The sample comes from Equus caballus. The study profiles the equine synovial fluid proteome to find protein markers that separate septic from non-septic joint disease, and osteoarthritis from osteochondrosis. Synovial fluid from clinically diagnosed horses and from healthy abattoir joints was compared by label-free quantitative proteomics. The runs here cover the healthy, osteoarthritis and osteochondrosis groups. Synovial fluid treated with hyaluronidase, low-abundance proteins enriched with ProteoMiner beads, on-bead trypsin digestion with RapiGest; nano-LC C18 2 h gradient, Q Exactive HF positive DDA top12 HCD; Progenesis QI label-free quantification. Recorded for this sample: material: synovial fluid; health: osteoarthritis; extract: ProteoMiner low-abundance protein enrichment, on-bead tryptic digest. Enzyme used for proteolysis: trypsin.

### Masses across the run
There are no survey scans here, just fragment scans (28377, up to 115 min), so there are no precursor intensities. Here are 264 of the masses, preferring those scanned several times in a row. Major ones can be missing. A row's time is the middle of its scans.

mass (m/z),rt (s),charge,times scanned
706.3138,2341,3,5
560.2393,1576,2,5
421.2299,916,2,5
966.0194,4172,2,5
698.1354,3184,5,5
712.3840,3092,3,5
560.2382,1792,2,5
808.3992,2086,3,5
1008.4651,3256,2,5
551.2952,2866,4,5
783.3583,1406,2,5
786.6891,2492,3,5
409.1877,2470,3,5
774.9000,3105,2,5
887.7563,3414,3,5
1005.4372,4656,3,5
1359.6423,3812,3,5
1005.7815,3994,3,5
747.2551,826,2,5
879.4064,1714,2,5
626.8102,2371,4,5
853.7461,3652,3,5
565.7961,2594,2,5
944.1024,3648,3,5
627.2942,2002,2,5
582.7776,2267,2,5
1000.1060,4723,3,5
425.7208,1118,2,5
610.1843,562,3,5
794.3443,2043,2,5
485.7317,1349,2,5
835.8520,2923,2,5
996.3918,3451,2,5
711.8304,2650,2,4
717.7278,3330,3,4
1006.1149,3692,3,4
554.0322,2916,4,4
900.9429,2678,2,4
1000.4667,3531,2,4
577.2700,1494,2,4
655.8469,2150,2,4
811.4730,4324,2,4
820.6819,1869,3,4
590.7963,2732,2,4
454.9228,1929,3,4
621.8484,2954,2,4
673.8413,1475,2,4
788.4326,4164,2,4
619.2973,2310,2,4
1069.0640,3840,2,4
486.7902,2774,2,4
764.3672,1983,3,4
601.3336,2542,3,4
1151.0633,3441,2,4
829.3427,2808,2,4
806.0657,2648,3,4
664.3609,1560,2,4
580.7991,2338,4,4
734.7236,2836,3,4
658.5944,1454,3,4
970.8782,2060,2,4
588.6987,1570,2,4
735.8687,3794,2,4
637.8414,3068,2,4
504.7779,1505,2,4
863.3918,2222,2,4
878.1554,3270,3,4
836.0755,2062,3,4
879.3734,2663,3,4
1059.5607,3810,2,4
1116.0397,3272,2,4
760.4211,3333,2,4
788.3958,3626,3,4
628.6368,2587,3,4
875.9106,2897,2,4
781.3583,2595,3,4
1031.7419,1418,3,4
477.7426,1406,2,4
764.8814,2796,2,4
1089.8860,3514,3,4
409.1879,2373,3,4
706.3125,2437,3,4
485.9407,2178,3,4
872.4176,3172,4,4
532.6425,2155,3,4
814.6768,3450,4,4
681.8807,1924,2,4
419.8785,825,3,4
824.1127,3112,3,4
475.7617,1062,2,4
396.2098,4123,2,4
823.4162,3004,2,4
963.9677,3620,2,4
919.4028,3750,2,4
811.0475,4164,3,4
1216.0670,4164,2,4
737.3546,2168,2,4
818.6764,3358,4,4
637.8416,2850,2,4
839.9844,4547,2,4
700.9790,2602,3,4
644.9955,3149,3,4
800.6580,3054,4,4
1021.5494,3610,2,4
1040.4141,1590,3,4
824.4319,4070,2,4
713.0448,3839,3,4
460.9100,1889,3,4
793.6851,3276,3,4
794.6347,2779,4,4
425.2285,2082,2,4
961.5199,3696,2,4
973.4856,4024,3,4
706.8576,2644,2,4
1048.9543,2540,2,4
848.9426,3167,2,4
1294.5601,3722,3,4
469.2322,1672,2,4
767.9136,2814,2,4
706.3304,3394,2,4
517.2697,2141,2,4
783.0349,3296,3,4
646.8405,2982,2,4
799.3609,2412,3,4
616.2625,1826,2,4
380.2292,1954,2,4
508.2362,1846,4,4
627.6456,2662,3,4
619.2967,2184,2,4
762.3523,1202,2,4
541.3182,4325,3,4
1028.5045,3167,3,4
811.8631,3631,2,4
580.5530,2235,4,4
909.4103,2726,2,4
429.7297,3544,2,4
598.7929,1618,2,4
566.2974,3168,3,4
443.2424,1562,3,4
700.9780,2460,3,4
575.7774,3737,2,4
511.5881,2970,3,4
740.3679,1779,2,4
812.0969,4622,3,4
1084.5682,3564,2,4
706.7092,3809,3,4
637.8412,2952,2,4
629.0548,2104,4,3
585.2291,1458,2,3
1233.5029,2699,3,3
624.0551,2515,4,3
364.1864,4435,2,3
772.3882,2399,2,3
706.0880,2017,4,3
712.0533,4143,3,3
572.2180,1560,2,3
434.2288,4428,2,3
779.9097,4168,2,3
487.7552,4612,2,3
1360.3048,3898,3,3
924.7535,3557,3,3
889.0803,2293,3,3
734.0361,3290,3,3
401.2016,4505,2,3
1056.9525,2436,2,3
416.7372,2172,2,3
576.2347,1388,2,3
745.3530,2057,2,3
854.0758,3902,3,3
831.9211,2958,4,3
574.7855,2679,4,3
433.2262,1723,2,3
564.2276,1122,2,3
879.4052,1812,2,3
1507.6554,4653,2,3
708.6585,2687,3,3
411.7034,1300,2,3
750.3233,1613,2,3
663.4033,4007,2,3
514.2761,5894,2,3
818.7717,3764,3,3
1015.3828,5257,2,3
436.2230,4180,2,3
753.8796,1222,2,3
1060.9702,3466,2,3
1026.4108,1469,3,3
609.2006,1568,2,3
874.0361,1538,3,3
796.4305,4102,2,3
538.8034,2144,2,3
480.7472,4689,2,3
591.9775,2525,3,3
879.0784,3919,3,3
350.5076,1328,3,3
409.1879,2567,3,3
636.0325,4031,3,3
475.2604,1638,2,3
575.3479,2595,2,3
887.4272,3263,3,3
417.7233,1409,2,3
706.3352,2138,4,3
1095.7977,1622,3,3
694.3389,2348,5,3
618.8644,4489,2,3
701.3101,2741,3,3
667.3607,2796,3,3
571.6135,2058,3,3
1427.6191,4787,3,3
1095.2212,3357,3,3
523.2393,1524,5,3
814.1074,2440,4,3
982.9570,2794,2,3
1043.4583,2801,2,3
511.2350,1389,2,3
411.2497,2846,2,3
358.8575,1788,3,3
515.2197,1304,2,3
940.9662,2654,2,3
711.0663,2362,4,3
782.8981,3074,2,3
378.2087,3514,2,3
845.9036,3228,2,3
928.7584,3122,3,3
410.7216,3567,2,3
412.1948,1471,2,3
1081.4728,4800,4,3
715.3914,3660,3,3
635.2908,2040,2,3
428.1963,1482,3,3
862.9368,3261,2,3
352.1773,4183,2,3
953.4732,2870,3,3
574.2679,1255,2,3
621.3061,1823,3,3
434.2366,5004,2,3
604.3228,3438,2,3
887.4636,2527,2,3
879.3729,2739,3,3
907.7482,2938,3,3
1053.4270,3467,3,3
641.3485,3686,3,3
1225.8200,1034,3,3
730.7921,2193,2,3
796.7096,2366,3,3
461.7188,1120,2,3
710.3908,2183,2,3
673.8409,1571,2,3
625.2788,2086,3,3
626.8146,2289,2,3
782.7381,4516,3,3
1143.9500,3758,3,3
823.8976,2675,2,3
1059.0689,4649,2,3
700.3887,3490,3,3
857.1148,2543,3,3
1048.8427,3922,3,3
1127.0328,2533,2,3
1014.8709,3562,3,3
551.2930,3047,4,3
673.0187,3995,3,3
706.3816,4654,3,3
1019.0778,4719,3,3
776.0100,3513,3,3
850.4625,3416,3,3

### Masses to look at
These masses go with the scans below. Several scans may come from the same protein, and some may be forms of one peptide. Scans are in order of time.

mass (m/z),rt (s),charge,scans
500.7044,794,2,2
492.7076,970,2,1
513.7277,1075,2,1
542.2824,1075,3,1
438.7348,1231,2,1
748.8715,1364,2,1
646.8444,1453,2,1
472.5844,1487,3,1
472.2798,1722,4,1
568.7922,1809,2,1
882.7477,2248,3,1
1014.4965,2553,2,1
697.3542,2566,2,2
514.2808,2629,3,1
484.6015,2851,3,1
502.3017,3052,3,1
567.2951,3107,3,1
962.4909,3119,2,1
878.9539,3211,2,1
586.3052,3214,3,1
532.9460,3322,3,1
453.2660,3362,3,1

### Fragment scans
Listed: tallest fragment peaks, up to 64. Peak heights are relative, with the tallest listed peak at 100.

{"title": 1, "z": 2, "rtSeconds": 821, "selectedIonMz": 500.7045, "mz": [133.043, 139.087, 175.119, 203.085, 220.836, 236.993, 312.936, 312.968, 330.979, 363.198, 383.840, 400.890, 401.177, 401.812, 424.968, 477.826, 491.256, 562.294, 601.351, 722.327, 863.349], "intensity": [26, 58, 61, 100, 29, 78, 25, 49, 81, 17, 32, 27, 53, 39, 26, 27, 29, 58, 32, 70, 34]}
Annotated peaks: y(1) +R 175.119, y(3) +ST 363.198, y(4) +Q 491.256, y(5) +A 562.294, y(6) +C[Carbamidomethyl] 722.327, Imm-C(cam) 133.043
Proposed peptide: M[Oxidation]MC[Carbamidomethyl]AQSTR
Confidence: toss-up, 60%
Lower-ranked matches: MM[Oxidation]C[Carbamidomethyl]AQSTR [long shot, 35%]
Too few site-determining ions to place the modification firmly.

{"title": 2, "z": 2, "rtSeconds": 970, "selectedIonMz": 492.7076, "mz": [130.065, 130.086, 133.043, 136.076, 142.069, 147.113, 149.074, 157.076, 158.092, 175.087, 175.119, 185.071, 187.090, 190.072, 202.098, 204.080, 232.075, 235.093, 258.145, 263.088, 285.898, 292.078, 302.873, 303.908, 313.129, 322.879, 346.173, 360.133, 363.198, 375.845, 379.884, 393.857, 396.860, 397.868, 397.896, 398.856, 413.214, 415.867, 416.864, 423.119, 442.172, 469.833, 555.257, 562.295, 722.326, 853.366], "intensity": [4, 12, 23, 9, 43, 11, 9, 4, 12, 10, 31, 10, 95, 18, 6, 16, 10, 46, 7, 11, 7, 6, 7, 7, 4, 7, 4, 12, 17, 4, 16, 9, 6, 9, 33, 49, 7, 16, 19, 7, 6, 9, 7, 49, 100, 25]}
Annotated peaks: y(1) +R 175.119, y(3) +ST 363.198, y(5) +AQ 562.295, y(6) +C[Carbamidomethyl] 722.326, y(7) +M 853.366, b(2) +MM 263.088, b(3) +C[Carbamidomethyl] 423.119, y(1)-NH3 158.092, y(3)-NH3 346.173, a(2) 235.093, int. C[Carbamidomethyl]AQ 360.133, Imm-C(cam) 133.043
Proposed peptide: MMC[Carbamidomethyl]AQSTR
Confidence: near certain, 99%
Lower-ranked matches: -

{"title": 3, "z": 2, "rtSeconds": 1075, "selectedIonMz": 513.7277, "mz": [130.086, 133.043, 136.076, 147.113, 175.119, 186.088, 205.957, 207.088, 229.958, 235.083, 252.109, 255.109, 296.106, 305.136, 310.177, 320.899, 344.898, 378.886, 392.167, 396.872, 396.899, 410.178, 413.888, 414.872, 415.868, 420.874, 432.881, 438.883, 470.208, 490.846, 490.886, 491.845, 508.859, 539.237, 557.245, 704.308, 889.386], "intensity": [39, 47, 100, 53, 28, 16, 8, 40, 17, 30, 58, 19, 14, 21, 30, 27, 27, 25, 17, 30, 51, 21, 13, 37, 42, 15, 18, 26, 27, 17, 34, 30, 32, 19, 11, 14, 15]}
Annotated peaks: y(1) +K 147.113, y(2) +Y 310.177, y(3) +C[Carbamidomethyl] 470.208, y(5) +SF 704.308, y(7) +NA 889.386, b(2) +HN 252.109, b(4) +AS 410.178, b(5) +F 557.245, y(1)-NH3 130.086, b(2)-NH3 235.083, b(3)-H2O 305.136, b(4)-H2O 392.167, b(5)-H2O 539.237, int. NA 186.088, Imm-C(cam) 133.043, Imm-Y 136.076
Proposed peptide: HNASFC[Carbamidomethyl]YK
Confidence: near certain, 99%
Lower-ranked matches: -

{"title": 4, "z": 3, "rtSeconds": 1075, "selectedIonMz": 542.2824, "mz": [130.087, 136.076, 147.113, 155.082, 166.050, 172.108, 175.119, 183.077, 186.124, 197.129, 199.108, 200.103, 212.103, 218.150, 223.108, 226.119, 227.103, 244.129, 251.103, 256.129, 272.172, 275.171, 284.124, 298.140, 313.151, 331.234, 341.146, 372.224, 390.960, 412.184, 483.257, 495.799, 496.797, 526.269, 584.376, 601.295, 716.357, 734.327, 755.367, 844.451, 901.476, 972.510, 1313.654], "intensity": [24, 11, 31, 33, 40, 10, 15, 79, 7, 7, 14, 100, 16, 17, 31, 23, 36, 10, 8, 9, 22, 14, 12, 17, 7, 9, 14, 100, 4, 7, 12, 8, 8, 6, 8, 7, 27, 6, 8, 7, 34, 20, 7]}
Annotated peaks: y(1) +K 147.113, y(2) +A 218.150, y(3) +G 275.171, y(4) +P 372.224, y(7) +SEQ 716.357, y(8) +K 844.451, y(9) +G 901.476, y(10) +A 972.510, b(2) +AQ 200.103, y(1)-NH3 130.087, y(5)-NH3 483.257, b(2)-NH3 183.077, a(2) 172.108, int. GP 155.082, int. GK 186.124, int. PE-CO 199.108, int. GGP 212.103, int. QP 226.119, int. PE 227.103, int. GPE 284.124, int. PEA 298.140, int. GGPE 341.146, int. EQPG 412.184
Proposed peptide: AQLGGPEAGKSEQPGAK
Confidence: near certain, 99%
Lower-ranked matches: -

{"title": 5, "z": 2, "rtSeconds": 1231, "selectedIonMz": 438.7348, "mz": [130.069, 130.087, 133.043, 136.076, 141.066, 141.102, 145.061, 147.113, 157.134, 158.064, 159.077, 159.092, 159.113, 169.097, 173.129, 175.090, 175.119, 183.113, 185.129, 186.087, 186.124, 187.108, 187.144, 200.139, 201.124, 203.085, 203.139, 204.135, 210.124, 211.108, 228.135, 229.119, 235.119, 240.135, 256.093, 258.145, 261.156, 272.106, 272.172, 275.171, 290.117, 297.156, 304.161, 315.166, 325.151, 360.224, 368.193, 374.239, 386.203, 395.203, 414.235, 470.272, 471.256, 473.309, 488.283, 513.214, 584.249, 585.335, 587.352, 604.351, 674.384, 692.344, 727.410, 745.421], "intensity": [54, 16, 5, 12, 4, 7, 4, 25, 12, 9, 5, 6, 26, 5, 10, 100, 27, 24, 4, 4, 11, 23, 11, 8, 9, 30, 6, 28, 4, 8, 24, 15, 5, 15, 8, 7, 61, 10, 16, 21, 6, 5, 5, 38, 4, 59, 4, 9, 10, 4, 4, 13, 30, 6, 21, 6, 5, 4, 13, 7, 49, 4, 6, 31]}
Annotated peaks: y(1) +K 147.113, y(2) +G 204.135, y(3) +G 261.156, y(4) +V 360.224, y(5) +Q 488.283, y(6) +V 587.352, y(7) +S 674.384, y(8) +A 745.421, b(2) +MA 203.085, b(3) +S 290.117, y(1)-NH3 130.087, y(2)-H2O 186.124, y(2)-NH3 187.108, y(5)-NH3 471.256, y(8)-H2O 727.410, b(3)-H2O 272.106, a(2) 175.090, int. AS-H2O 141.066, int. AS 159.077, int. VQ-CO 200.139, int. VQ 228.135, int. ASV-H2O 240.135, int. ASV 258.145, int. SVQ-H2O 297.156, int. SVQ 315.166, int. ASVQ 386.203, int. SVQV 414.235
Proposed peptide: MASVQVGGK
Confidence: near certain, 99%
Lower-ranked matches: -

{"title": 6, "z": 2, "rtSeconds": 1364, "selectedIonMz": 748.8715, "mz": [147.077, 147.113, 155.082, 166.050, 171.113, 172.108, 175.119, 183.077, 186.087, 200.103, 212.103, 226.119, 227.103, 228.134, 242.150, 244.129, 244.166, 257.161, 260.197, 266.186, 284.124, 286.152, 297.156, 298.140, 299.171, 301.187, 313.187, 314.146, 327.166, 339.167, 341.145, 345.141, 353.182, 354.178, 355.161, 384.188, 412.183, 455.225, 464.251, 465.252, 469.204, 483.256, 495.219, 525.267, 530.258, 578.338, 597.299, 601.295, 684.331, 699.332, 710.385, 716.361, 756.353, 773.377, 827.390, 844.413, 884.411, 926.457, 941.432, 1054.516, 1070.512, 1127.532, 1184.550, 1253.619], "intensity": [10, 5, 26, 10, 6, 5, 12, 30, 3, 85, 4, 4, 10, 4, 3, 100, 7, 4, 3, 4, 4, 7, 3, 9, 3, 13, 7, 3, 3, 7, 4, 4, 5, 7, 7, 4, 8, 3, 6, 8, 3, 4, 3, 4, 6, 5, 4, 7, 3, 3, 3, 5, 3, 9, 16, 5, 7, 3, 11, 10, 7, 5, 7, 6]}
Relative to scan 4, this peptide measures about 128.10 Da lighter. The peaks in common include that scan's b(2). Shifted by that mass: scan 4's y(3) to 147.077 (y(2) here), y(4) to 244.129 (y(3) here), y(8) to 716.361 (y(7) here), y(9) to 773.377 (y(8) here), y(10) to 844.413 (y(9) here).
Annotated peaks: y(2) +GA 147.077, y(3) +P 244.129, y(7) 716.361, y(8) +G 773.377, y(9) +A 844.413, y(11) +PE 1070.512, y(12) +G 1127.532, y(13) +G 1184.550, b(2) +AQ 200.103, b(3) +L 313.187, b(13) 1253.619, y(3)-H2O 226.119, y(4)-H2O 354.178, y(4)-NH3 355.161, y(7)-NH3 699.332, y(8)-NH3 756.353, y(9)-NH3 827.390, b(2)-NH3 183.077, b(4)-NH3 353.182, a(2) 172.108, int. GP 155.082, int. LG 171.113, int. GGP 212.103, int. PE 227.103, int. LGG 228.134, int. QL 242.150, int. AGK 257.161, int. GPE 284.124, int. PEA 298.140, int. QLG 299.171, int. GGPE 341.145, int. SEQ 345.141, int. EQPG 412.183, int. PEAGK 483.256
Proposed peptide: AQLGGPEAGKSEQPGA
Confidence: near certain, 99%
Lower-ranked matches: -

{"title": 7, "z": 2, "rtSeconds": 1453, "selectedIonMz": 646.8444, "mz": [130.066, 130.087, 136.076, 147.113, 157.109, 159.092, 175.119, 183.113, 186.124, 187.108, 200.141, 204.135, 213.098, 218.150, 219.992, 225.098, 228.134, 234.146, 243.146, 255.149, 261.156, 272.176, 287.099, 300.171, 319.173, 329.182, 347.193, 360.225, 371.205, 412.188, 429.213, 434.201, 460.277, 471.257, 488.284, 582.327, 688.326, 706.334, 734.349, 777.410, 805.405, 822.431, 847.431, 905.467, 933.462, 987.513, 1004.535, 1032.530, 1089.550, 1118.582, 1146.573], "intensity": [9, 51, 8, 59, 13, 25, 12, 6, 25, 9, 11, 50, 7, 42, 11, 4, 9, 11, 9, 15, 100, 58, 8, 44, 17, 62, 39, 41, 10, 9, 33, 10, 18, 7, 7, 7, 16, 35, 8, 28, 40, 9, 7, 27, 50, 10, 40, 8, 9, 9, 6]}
Against scan 5, the neutral mass is about 416.22 Da heavier. Recurring here: scan 5's y(1), y(2), y(3), y(4) and y(5). Shifted by that mass: scan 5's b(3) to 706.334 (b(6) here).
Annotated peaks: y(1) +K 147.113, y(2) +G 204.135, y(3) +G 261.156, y(4) +V 360.225, y(5) +Q 488.284, b(6) 706.334, b(7) +V 805.405, b(8) +Q 933.462, b(9) +V 1032.530, b(10) +G 1089.550, b(11) +G 1146.573, y(1)-NH3 130.087, y(2)-H2O 186.124, y(2)-NH3 187.108, y(3)-H2O 243.146, y(5)-NH3 471.257, y(7)-NH3++ 329.182, b(6)-H2O 688.326, a(7) 777.410, a(8) 905.467, a(9) 1004.535, a(11) 1118.582, int. VQ-CO 200.141, int. VQ 228.134, Imm-Y 136.076
Proposed peptide: RPYMASVQVGGK
Confidence: near certain, 99%
Lower-ranked matches: -

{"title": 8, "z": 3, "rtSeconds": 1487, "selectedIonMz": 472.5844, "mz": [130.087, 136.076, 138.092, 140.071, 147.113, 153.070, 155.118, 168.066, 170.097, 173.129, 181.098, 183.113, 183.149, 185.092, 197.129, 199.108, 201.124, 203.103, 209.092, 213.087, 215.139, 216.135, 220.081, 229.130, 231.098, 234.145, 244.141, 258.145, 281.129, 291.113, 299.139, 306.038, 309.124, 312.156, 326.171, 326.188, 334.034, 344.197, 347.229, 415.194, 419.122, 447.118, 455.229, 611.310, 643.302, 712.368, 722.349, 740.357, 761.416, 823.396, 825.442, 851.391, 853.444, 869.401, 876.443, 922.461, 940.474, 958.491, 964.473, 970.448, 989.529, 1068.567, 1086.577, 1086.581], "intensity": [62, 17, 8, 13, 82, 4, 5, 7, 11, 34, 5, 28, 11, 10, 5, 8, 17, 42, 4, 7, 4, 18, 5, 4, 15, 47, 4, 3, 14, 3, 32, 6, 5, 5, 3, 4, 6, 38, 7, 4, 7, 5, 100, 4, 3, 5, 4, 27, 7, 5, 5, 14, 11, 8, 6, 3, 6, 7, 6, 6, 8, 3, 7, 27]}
Annotated peaks: y(1) +K 147.113, y(2) +S 234.145, y(3) +I 347.229, y(6) +REE 761.416, y(7) +D 876.443, y(8) +L 989.529, y(9) +P 1086.577, b(2) +VT 201.124, b(8) 940.474, y(1)-NH3 130.087, y(2)-H2O 216.135, y(9)-H2O 1068.567, b(2)-H2O 183.113, b(3)-H2O 312.156, b(8)-H2O 922.461, a(2) 173.129, int. PLD 326.171, int. REE 415.194, int. PLDREE 740.357
Proposed peptide: VTEPLDREEISK
Confidence: near certain, 99%
Lower-ranked matches: -

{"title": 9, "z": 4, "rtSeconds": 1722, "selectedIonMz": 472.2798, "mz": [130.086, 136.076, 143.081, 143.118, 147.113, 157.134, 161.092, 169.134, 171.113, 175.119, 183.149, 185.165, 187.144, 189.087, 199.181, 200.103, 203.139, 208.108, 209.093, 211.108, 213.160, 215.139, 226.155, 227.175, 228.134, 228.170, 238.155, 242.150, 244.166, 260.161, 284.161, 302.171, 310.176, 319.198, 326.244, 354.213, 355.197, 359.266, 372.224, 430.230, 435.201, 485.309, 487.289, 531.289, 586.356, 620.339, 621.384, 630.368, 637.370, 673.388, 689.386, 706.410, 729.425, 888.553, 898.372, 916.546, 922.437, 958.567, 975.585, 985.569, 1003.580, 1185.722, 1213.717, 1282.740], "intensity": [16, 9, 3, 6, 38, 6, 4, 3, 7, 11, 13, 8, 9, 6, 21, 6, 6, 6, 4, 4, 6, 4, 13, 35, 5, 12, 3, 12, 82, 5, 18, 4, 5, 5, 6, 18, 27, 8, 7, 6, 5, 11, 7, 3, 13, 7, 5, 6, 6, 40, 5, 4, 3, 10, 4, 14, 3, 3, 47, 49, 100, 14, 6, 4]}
Annotated peaks: y(1) +K 147.113, y(2) +P 244.166, y(3) +Q 372.224, y(4) +I 485.309, y(5) +T 586.356, y(6) +S 673.388, b(2) +AQ 200.103, b(6) 706.410, b(8) +PL 916.546, b(9) +S 1003.580, b(11) +PI 1213.717, y(1)-NH3 130.086, y(2)-H2O 226.155, y(3)-H2O 354.213, y(3)-NH3 355.197, b(6)-NH3 689.386, b(9)-H2O 985.569, b(12)-H2O 1282.740, a(8) 888.553, a(9) 975.585, a(11) 1185.722, int. ST-CO 161.092, int. TI-CO 187.144, int. ST 189.087, int. TI 215.139, int. IQ 242.150, int. IST-H2O 284.161, int. IST 302.171, int. STIQ 430.230
Proposed peptide: AQRPPRPLSPISTIQPK
Confidence: near certain, 99%
Lower-ranked matches: -

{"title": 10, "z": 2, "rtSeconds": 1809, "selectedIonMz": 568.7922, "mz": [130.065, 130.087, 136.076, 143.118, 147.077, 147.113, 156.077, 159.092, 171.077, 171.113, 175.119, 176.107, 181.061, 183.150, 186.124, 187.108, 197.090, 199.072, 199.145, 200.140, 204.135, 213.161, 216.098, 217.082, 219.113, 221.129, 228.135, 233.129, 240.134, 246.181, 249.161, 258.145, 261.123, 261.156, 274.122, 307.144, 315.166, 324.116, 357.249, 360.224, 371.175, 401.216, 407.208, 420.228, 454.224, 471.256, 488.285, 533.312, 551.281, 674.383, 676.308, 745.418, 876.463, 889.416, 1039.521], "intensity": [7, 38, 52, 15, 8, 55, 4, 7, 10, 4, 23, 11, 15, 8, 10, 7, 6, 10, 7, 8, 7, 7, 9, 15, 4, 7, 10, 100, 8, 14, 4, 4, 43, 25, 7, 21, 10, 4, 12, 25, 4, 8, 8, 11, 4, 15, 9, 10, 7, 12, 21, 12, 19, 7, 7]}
Against scan 7, the neutral mass is about 156.10 Da lighter. The peaks in common include that scan's y(1), y(2), y(3), y(4) and y(5).
Annotated peaks: y(1) +K 147.113, y(2) +G 204.135, y(3) +G 261.156, y(4) +V 360.224, y(5) +Q 488.285, y(7) +SV 674.383, y(8) +A 745.418, y(9) +M 876.463, y(10) +Y 1039.521, b(2) +PY 261.123, y(1)-NH3 130.087, y(2)-H2O 186.124, y(2)-NH3 187.108, y(5)-NH3 471.256, a(2) 233.129, int. VQ-CO 200.140, int. VQ 228.135, int. ASV-H2O 240.134, int. ASV 258.145, int. SVQ 315.166, Imm-Y 136.076
Proposed peptide: PYMASVQVGGK
Confidence: near certain, 99%
Lower-ranked matches: -

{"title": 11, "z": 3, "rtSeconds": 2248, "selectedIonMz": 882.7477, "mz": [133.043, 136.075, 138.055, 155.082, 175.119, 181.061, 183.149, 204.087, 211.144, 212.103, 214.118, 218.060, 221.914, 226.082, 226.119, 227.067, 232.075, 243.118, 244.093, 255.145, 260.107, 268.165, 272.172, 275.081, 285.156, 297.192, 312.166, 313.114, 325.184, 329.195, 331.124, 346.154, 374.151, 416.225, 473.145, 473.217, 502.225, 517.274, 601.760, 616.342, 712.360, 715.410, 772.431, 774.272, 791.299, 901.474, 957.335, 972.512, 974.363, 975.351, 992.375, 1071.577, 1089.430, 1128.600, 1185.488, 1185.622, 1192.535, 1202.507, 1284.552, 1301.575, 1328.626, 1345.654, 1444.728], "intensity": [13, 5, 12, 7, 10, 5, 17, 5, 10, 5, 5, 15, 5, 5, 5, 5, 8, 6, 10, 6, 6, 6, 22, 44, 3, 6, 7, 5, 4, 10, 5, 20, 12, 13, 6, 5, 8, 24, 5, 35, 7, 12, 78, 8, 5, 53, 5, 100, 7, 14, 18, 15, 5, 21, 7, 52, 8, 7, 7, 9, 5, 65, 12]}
Annotated peaks: y(1) +R 175.119, y(2) +P 272.172, y(3) +G 329.195, y(4) +S 416.225, y(5) +T 517.274, y(6) +V 616.342, y(7) +V 715.410, y(8) +G 772.431, y(9) +E 901.474, y(10) +A 972.512, y(11) +V 1071.577, y(12) +G 1128.600, y(13) +G 1185.622, y(14) +C[Carbamidomethyl] 1345.654, y(15) +V 1444.728, b(2) +QD 244.093, b(3) +S 331.124, b(7) 791.299, b(10) +SGG 992.375, b(11) +P 1089.430, b(12) +L 1202.507, b(12)++ 601.760, b(13) +V 1301.575, y(2)-NH3 255.145, y(3)-NH3 312.166, y(14)-NH3 1328.626, b(2)-H2O 226.082, b(2)-NH3 227.067, b(3)-H2O 313.114, b(4)-H2O 473.145, b(7)-NH3 774.272, b(10)-H2O 974.363, b(10)-NH3 975.351, b(12)-NH3 1185.488, b(13)-NH3 1284.552, int. GP 155.082, int. PL-CO 183.149, int. PL 211.144, int. GGP 212.103, int. GGV 214.118, int. C[Carbamidomethyl]G 218.060, int. VC[Carbamidomethyl] 260.107, int. GPL 268.165, int. C[Carbamidomethyl]GG 275.081, int. GGVA 285.156, int. C[Carbamidomethyl]KG 346.154, int. VC[Carbamidomethyl]GG 374.151, Imm-C(cam) 133.043
Proposed peptide: QDSC[Carbamidomethyl]KGDSGGPLVC[Carbamidomethyl]GGVAEGVVTSGPR
Confidence: near certain, 99%
Lower-ranked matches: -

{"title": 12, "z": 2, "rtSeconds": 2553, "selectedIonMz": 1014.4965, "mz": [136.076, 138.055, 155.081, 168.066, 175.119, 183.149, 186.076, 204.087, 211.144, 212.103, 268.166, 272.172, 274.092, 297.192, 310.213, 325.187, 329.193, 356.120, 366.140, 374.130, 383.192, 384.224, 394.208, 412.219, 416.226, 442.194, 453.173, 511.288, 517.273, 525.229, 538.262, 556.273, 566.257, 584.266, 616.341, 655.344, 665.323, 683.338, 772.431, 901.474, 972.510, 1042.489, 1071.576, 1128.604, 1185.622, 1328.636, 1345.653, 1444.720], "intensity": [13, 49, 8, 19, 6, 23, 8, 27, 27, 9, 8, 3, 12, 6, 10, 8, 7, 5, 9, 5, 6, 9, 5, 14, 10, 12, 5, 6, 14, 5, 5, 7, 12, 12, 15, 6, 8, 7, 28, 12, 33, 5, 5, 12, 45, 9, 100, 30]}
Against scan 11, the neutral mass is about 618.24 Da lighter. Shared peaks include scan 11's y(8), y(9), y(10), y(11), y(12), y(13), y(14) and y(15). Shifted by that mass: scan 11's b(10) to 374.130 (b(5) here), b(12) to 584.266 (b(7) here), b(13) to 683.338 (b(8) here).
Annotated peaks: y(1) +R 175.119, y(2) +P 272.172, y(3) +G 329.193, y(4) +S 416.226, y(5) +T 517.273, y(6) +V 616.341, y(8) +GV 772.431, y(9) +E 901.474, y(10) +A 972.510, y(11) +V 1071.576, y(12) +G 1128.604, y(13) +G 1185.622, y(14) +C[Carbamidomethyl] 1345.653, y(15) +V 1444.720, b(5) 374.130, b(7) +PL 584.266, b(8) +V 683.338, y(14)-NH3 1328.636, b(5)-H2O 356.120, b(6)-H2O 453.173, b(7)-H2O 566.257, b(8)-H2O 665.323, a(7) 556.273, a(8) 655.344, int. GP 155.081, int. PL-CO 183.149, int. PL 211.144, int. GGP 212.103, int. GPL 268.166, int. PLV 310.213, int. GGPL 325.187
Proposed peptide: GDSGGPLVC[Carbamidomethyl]GGVAEGVVTSGPR
Confidence: near certain, 99%
Lower-ranked matches: -

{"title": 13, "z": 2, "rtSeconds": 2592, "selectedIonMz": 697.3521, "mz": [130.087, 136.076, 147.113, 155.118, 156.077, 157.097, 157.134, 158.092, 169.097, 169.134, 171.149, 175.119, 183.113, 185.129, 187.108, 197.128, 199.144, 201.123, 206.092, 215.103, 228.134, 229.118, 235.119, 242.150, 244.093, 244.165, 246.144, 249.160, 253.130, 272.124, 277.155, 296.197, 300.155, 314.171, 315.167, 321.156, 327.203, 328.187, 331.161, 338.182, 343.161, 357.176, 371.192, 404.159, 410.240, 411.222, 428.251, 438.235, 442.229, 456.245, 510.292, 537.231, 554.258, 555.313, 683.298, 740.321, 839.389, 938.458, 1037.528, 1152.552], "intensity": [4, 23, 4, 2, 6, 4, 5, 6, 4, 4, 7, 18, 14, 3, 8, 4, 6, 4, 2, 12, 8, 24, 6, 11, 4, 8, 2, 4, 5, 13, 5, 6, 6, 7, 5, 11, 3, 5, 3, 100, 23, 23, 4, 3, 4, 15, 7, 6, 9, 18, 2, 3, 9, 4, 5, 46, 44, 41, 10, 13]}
Annotated peaks: y(1) +R 175.119, y(2) +Y 338.182, y(4) +TD 554.258, y(5) +E 683.298, y(6) +G 740.321, y(7) +V 839.389, y(8) +V 938.458, y(9) +V 1037.528, y(10) +D 1152.552, b(3) +GAI 242.150, b(4) +D 357.176, b(5) +V 456.245, b(6) +V 555.313, y(1)-NH3 158.092, y(2)-NH3 321.156, y(4)-NH3 537.231, b(5)-H2O 438.235, a(5) 428.251, int. VG 157.097, int. AI-CO 157.134, int. VV-CO 171.149, int. AI 185.129, int. DV-CO 187.108, int. VV 199.144, int. ID-CO 201.123, int. DV 215.103, int. ID 229.118, int. AID 300.155, int. DVV 314.171, int. IDV 328.187, Imm-Y 136.076
Proposed peptide: GAIDVVVGETDYR
Confidence: near certain, 99%
Lower-ranked matches: -

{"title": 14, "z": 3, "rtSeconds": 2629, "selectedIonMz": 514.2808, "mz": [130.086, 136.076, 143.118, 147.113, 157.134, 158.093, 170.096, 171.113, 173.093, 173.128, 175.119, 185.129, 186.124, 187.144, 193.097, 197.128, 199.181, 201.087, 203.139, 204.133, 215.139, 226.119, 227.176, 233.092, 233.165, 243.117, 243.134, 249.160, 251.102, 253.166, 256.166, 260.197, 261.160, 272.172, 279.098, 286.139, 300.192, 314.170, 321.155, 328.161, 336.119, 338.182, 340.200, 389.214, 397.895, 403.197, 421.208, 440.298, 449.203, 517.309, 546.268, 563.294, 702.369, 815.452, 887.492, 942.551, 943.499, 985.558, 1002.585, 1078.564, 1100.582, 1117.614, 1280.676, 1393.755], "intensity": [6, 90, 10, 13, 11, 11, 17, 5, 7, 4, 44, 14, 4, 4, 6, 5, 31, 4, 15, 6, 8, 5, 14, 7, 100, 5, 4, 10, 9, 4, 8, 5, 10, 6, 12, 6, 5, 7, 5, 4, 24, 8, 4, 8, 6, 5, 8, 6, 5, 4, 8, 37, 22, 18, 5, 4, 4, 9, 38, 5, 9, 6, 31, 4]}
Annotated peaks: y(1) +R 175.119, y(2) +Y 338.182, y(4) +PQ 563.294, y(8) 1002.585, y(9) +D 1117.614, y(10) +Y 1280.676, y(11) +I 1393.755, b(2) +FI 261.160, y(1)-NH3 158.093, y(2)-NH3 321.155, y(4)-NH3 546.268, y(5)-NH3 702.369, y(6)-NH3 815.452, y(8)-NH3 985.558, y(9)-NH3 1100.582, a(2) 233.165, int. GL-CO 143.118, int. GL 171.113, int. LI-CO 199.181, int. PQ 226.119, int. LI 227.176, int. YD-CO 251.102, int. YD 279.098, int. DGL 286.139, int. YDG 336.119, int. GLIR 440.298, int. IYDG 449.203, Imm-Y 136.076
Proposed peptide: FIYDGLIRPQYR
Confidence: near certain, 99%
Lower-ranked matches: -

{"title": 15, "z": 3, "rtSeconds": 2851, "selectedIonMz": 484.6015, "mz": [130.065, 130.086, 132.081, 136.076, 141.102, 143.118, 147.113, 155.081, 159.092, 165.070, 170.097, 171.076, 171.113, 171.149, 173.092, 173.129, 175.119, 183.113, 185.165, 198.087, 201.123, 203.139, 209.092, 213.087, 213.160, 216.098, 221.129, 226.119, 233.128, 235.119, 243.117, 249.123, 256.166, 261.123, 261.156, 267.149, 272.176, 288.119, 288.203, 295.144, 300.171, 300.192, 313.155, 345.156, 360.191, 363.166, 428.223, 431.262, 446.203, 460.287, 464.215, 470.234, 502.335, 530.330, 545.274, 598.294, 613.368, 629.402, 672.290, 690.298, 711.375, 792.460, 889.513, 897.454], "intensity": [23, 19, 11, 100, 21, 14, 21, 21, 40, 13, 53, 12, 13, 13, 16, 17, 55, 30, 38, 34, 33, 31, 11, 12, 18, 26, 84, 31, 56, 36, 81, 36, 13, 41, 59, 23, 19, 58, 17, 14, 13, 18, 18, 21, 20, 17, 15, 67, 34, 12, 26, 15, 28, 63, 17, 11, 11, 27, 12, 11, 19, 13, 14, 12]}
Annotated peaks: y(1) +K 147.113, y(2) +N 261.156, y(4) +GL 431.262, y(5) +V 530.330, y(6) +V 629.402, y(7) +Y 792.460, y(8) +P 889.513, b(2) +TF 249.123, b(3) +N 363.166, b(4) +T 464.215, y(1)-NH3 130.086, b(3)-H2O 345.156, b(4)-H2O 446.203, b(5)-H2O 545.274, a(2) 221.129, int. VVG 256.166, int. VPY 360.191, Imm-Y 136.076
Proposed peptide: TFNTVPYVVGLNK
Confidence: near certain, 99%
Lower-ranked matches: -
Probable co-eluting peptide: EVLVLWLQGHEK, 3+, precursor 484.27. Ions: y(4) 470.234, y(5) 598.294, y(6) 711.375, y(7) 897.454

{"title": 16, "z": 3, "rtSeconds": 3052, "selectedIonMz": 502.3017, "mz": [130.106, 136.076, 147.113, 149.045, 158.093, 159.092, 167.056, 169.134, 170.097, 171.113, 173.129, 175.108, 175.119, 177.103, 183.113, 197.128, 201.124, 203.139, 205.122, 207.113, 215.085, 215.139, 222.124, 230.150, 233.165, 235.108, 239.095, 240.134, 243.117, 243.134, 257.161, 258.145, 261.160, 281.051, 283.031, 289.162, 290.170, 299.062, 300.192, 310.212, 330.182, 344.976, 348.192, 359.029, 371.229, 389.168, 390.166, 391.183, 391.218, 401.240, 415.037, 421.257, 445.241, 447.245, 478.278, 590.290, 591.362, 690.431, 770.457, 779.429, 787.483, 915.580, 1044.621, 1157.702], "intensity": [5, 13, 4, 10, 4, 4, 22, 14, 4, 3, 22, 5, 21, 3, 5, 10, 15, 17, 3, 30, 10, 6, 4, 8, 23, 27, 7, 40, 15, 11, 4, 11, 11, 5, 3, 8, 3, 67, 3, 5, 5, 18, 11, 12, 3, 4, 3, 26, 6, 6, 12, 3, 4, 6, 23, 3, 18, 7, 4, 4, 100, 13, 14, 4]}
Annotated peaks: y(1) +R 175.119, y(3) +FV 421.257, y(4) +G 478.278, y(5) +L 591.362, y(6) +V 690.431, y(7) +P 787.483, y(8) +K 915.580, y(9) +E 1044.621, y(10) +L 1157.702, b(2) +IS 201.124, b(3) +F 348.192, y(1)-NH3 158.093, y(2)-NH3 257.161, y(7)-NH3 770.457, b(2)-H2O 183.113, b(3)-H2O 330.182, a(2) 173.129, int. PVL 310.212, int. LEK 371.229
Proposed peptide: ISFLEKPVLGFVR
Confidence: near certain, 99%
Lower-ranked matches: -

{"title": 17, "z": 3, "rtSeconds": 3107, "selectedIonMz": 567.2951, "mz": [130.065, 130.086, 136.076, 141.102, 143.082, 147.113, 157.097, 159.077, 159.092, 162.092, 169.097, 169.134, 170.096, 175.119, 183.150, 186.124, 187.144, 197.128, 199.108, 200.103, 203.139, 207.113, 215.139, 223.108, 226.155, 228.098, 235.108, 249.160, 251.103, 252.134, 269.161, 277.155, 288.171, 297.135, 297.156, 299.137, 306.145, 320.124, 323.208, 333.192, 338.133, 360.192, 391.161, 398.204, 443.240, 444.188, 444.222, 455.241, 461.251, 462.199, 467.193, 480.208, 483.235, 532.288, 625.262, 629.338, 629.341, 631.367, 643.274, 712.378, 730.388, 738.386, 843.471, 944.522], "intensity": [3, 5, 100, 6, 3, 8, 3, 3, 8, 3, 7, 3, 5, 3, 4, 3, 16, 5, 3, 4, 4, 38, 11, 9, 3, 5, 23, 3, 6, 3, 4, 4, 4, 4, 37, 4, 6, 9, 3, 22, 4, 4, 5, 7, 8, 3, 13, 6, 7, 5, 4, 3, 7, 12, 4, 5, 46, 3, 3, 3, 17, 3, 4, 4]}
Annotated peaks: y(1) +K 147.113, y(2) +W 333.192, y(3) +Q 461.251, y(4) +A 532.288, y(5) +P 629.341, y(6) +T 730.388, y(7) +L 843.471, y(8) +T 944.522, b(2) +YA 235.108, b(3) +A 306.145, b(5) +SS 480.208, b(6) +Y 643.274, y(1)-NH3 130.086, y(3)-H2O 443.240, y(3)-NH3 444.222, y(6)-H2O 712.378, b(5)-H2O 462.199, b(6)-H2O 625.262, a(2) 207.113, int. PA-CO 141.102, int. AA 143.082, int. AS 159.077, int. PA 169.097, int. LT-CO 187.144, int. LT-H2O 197.128, int. TP 199.108, int. AQ 200.103, int. LT 215.139, int. SY-CO 223.108, int. YL-CO 249.160, int. SY 251.103, int. YL 277.155, int. PAQ 297.156, int. SSY-H2O 320.124, int. SSY 338.133, int. TPAQ 398.204, int. PAQW 483.235, Imm-Y 136.076, Imm-W 159.092
Proposed peptide: YAASSYLTLTPAQWK
Confidence: near certain, 99%
Lower-ranked matches: -

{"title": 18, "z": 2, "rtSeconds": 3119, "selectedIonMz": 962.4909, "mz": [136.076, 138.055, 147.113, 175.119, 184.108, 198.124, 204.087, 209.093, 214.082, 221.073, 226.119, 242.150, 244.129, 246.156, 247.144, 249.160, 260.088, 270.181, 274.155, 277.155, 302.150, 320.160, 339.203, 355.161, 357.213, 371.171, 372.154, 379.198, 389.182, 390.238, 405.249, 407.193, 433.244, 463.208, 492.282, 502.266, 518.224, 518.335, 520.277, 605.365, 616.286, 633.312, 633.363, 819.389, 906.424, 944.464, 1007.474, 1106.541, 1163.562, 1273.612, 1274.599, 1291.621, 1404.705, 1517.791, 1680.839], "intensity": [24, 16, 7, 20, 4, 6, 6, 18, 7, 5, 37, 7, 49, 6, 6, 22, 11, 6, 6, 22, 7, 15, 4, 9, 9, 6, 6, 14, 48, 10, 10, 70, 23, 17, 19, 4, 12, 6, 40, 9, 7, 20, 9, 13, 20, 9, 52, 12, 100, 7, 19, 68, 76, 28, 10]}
Annotated peaks: y(1) +R 175.119, y(2) +A 246.156, y(4) +GC[Carbamidomethyl] 463.208, y(6) +GL 633.312, y(7) +W 819.389, y(8) +S 906.424, y(9) +T 1007.474, y(10) +V 1106.541, y(11) +G 1163.562, y(12) +Q 1291.621, y(13) +L 1404.705, y(14) +I 1517.791, y(15) +Y 1680.839, b(2) +DK 244.129, b(3) +Y 407.193, b(4) +I 520.277, b(5) +L 633.363, y(6)-NH3 616.286, y(12)-H2O 1273.612, y(12)-NH3 1274.599, b(2)-H2O 226.119, b(3)-H2O 389.182, b(4)-H2O 502.266, a(3) 379.198, a(4) 492.282, a(5) 605.365, int. LQ 242.150, int. YI-CO 249.160, int. YI 277.155, int. YIL 390.238, int. KYI 405.249, int. KYIL 518.335, Imm-Y 136.076
Proposed peptide: DKYILQGVTSWGLGC[Carbamidomethyl]AR
Confidence: very likely, 90%
Lower-ranked matches: -

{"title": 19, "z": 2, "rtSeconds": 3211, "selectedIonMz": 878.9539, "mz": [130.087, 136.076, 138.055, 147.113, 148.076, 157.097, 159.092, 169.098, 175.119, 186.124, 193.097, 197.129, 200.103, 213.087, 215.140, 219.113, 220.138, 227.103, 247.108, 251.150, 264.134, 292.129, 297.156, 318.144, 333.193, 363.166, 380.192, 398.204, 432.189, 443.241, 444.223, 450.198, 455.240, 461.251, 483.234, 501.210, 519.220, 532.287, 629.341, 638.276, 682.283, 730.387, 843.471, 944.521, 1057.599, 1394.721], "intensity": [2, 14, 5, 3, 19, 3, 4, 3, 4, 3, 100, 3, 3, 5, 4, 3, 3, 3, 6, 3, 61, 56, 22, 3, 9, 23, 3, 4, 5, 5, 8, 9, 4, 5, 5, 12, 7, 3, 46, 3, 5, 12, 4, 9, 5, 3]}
Compared with scan 17, the neutral mass is about 57.03 Da heavier. Shared peaks include that scan's y(1), y(2), y(3), y(4), y(5), y(6), y(7) and y(8). Moved by the same mass: scan 17's b(2) to 292.129, b(3) to 363.166.
Annotated peaks: y(1) +K 147.113, y(2) +W 333.193, y(3) +Q 461.251, y(4) +A 532.287, y(5) +P 629.341, y(6) +T 730.387, y(7) +L 843.471, y(8) +T 944.521, y(9) +L 1057.599, y(12) +SSY 1394.721, b(2) +[Carbamidomethyl]-YA 292.129, b(3) +A 363.166, b(4) +S 450.198, y(1)-NH3 130.087, y(3)-H2O 443.241, y(3)-NH3 444.223, b(4)-H2O 432.189, b(5)-H2O 519.220, b(6)-H2O 682.283, a(1) 193.097, a(2) 264.134, int. PA 169.098, int. LT-H2O 197.129, int. AQ 200.103, int. LT 215.140, int. PAQ 297.156, int. TPAQ 398.204, int. PAQW 483.234, Imm-Y 136.076, Imm-W 159.092
Proposed peptide: [Carbamidomethyl]-YAASSYLTLTPAQWK
Confidence: likely, 75%
Lower-ranked matches: another sequence or form [long shot, 25%]

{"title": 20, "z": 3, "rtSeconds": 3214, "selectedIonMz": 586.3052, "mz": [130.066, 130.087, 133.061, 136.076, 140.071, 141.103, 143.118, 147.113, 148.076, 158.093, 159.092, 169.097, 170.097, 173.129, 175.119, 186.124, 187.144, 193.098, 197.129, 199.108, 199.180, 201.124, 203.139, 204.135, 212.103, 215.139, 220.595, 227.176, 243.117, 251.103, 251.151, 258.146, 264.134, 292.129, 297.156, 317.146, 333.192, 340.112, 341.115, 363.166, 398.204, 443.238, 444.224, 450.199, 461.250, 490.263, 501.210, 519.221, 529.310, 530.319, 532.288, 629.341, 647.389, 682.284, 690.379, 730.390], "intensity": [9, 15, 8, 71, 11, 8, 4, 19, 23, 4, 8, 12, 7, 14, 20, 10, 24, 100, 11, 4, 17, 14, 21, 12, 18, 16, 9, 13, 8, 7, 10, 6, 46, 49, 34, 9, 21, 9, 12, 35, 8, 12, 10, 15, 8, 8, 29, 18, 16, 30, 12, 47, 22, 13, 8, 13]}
Relative to scan 17, this peptide measures about 57.03 Da heavier. The peaks in common include that scan's y(1), y(2), y(3), y(4), y(5) and y(6). Moved by the same mass: that scan's b(2) to 292.129, b(3) to 363.166.
Annotated peaks: y(1) +K 147.113, y(2) +W 333.192, y(3) +Q 461.250, y(4) +A 532.288, y(5) +P 629.341, y(6) +T 730.390, y(9)++ +LTL 529.310, b(2) +[Carbamidomethyl]-YA 292.129, b(3) +A 363.166, b(4) +S 450.199, y(1)-NH3 130.087, y(3)-H2O 443.238, y(3)-NH3 444.224, b(5)-H2O 519.221, b(6)-H2O 682.284, a(1) 193.098, a(2) 264.134, int. PA-CO 141.103, int. PA 169.097, int. LT-CO 187.144, int. LT-H2O 197.129, int. TP 199.108, int. LT 215.139, int. SY 251.103, int. PAQ 297.156, int. AASS 317.146, int. TPAQ 398.204, Imm-Y 136.076, Imm-W 159.092
Proposed peptide: [Carbamidomethyl]-YAASSYLTLTPAQWK
Confidence: likely, 75%
Lower-ranked matches: another sequence or form [long shot, 25%]

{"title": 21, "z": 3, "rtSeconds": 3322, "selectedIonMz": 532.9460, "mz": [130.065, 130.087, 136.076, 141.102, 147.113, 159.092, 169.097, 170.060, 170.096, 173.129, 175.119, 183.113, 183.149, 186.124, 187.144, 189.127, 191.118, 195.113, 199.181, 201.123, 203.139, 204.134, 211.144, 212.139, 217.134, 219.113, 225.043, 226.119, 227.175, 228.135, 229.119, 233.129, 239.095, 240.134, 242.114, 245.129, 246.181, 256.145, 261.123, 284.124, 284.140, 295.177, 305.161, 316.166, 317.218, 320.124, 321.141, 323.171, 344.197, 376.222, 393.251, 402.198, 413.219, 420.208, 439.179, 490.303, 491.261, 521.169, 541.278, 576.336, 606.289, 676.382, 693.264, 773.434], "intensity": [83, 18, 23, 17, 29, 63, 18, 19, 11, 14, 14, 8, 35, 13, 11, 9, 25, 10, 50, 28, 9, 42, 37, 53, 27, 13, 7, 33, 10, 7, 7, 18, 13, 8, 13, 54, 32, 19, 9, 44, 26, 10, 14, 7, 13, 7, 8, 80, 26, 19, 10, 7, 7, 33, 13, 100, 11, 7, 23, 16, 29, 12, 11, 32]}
Annotated peaks: y(1) +K 147.113, y(2) +V 246.181, y(3) +F 393.251, y(4) +P 490.303, y(5) +W 676.382, y(6) +P 773.434, b(2) +FA 219.113, b(3) +P 316.166, b(4) +P 413.219, b(5) +Q 541.278, y(1)-NH3 130.087, y(3)-NH3 376.222, a(2) 191.118, int. PAD 284.124, int. PPQ 323.171, int. PFV 344.197, int. PPQPA 491.261, int. PPQPAD 606.289, Imm-W 159.092
Proposed peptide: FAPPQPADPWPFVK
Confidence: near certain, 99%
Lower-ranked matches: -

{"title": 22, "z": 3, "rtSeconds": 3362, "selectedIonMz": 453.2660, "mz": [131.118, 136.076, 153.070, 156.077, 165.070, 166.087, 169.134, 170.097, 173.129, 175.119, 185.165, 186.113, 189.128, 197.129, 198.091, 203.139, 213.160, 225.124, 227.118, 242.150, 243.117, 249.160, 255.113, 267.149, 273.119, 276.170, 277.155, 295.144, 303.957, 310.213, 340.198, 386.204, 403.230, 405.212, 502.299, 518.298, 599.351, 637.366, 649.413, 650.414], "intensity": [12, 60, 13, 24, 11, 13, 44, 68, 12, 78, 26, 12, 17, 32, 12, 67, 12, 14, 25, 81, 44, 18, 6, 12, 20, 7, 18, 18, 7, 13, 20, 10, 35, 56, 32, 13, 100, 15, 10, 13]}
Annotated peaks: y(1) +R 175.119, y(3) +LD 403.230, y(4) +V 502.299, y(5) +P 599.351, b(2) +LQ 242.150, b(3) +Y 405.212, b(4) +L 518.298, y(2)-NH3 273.119, y(3)-NH3 386.204, b(2)-NH3 225.124, int. PV-CO 169.134, int. VL-CO 185.165, int. PV 197.129, int. VL 213.160, int. YL-CO 249.160, int. YL 277.155, int. LPV 310.213, Imm-Y 136.076
Proposed peptide: LQYLQLPVLDR
Confidence: near certain, 99%
Lower-ranked matches: -

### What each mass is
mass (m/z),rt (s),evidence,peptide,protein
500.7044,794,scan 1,M[Oxidation]MC[Carbamidomethyl]AQSTR (site uncertain),Complement factor D (A0A3Q2LBP6)
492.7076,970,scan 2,MMC[Carbamidomethyl]AQSTR,Complement factor D (A0A3Q2LBP6)
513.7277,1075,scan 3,HNASFC[Carbamidomethyl]YK,SORD
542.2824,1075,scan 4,AQLGGPEAGKSEQPGAK,HSPB1
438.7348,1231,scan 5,MASVQVGGK,Complement factor D (A0A3Q2LBP6)
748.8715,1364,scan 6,AQLGGPEAGKSEQPGA,HSPB1
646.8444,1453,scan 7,RPYMASVQVGGK,Complement factor D (A0A3Q2LBP6)
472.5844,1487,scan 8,VTEPLDREEISK,CDH1
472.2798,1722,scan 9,AQRPPRPLSPISTIQPK,TRAF2
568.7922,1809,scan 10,PYMASVQVGGK,Complement factor D (A0A3Q2LBP6)
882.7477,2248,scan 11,QDSC[Carbamidomethyl]KGDSGGPLVC[Carbamidomethyl]GGVAEGVVTSGPR,Complement factor D (A0A3Q2LBP6)
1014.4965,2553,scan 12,GDSGGPLVC[Carbamidomethyl]GGVAEGVVTSGPR,Complement factor D (A0A3Q2LBP6)
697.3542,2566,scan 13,GAIDVVVGETDYR,TRAF2
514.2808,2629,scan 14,FIYDGLIRPQYR,SLC4A1
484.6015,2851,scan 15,TFNTVPYVVGLNK,Carboxylic ester hydrolase (A0A9L0SFT5)
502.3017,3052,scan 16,ISFLEKPVLGFVR,SLC4A1
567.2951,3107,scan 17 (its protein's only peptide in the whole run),YAASSYLTLTPAQWK,IGL (rests on one peptide)
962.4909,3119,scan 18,DKYILQGVTSWGLGC[Carbamidomethyl]AR,PLG
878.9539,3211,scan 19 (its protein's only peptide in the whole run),[Carbamidomethyl]-YAASSYLTLTPAQWK (uncertain),"IGL, if the peptide is right (rests on one peptide)"
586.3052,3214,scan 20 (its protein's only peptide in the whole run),[Carbamidomethyl]-YAASSYLTLTPAQWK (uncertain),"IGL, if the peptide is right (rests on one peptide)"
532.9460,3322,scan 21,FAPPQPADPWPFVK,Carboxylic ester hydrolase (A0A9L0SFT5)
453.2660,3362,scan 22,LQYLQLPVLDR,Complement factor D (A0A3Q2LBP6)

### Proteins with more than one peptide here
- Scans 1, 2, 5, 7, 10, 11, 12 and 22: 7 peptides of Complement factor D (A0A3Q2LBP6). These scans cover residues 197-208, 326-336, 353-360 and 362-388 of its 419 residues.
- Scans 4 and 6: 2 peptides of Heat shock protein beta-1 (HSPB1, A0A3Q2GTN6). These scans cover residues 173-189 of its 189 residues.
- Scans 9 and 13: 2 peptides of TNF receptor associated factor 2 (TRAF2, A0A9L0R9Q4). These scans cover residues 126-142 and 224-236 of its 332 residues.
- Scans 14 and 16: 2 peptides of Anion exchange protein (SLC4A1, Q2Z1P9). These scans cover residues 155-166 and 250-262 of its 934 residues.
- Scans 15 and 21: 2 peptides of Carboxylic ester hydrolase (LOC100050685, A0A9L0SFT5). These scans cover residues 66-79 and 327-339 of its 550 residues.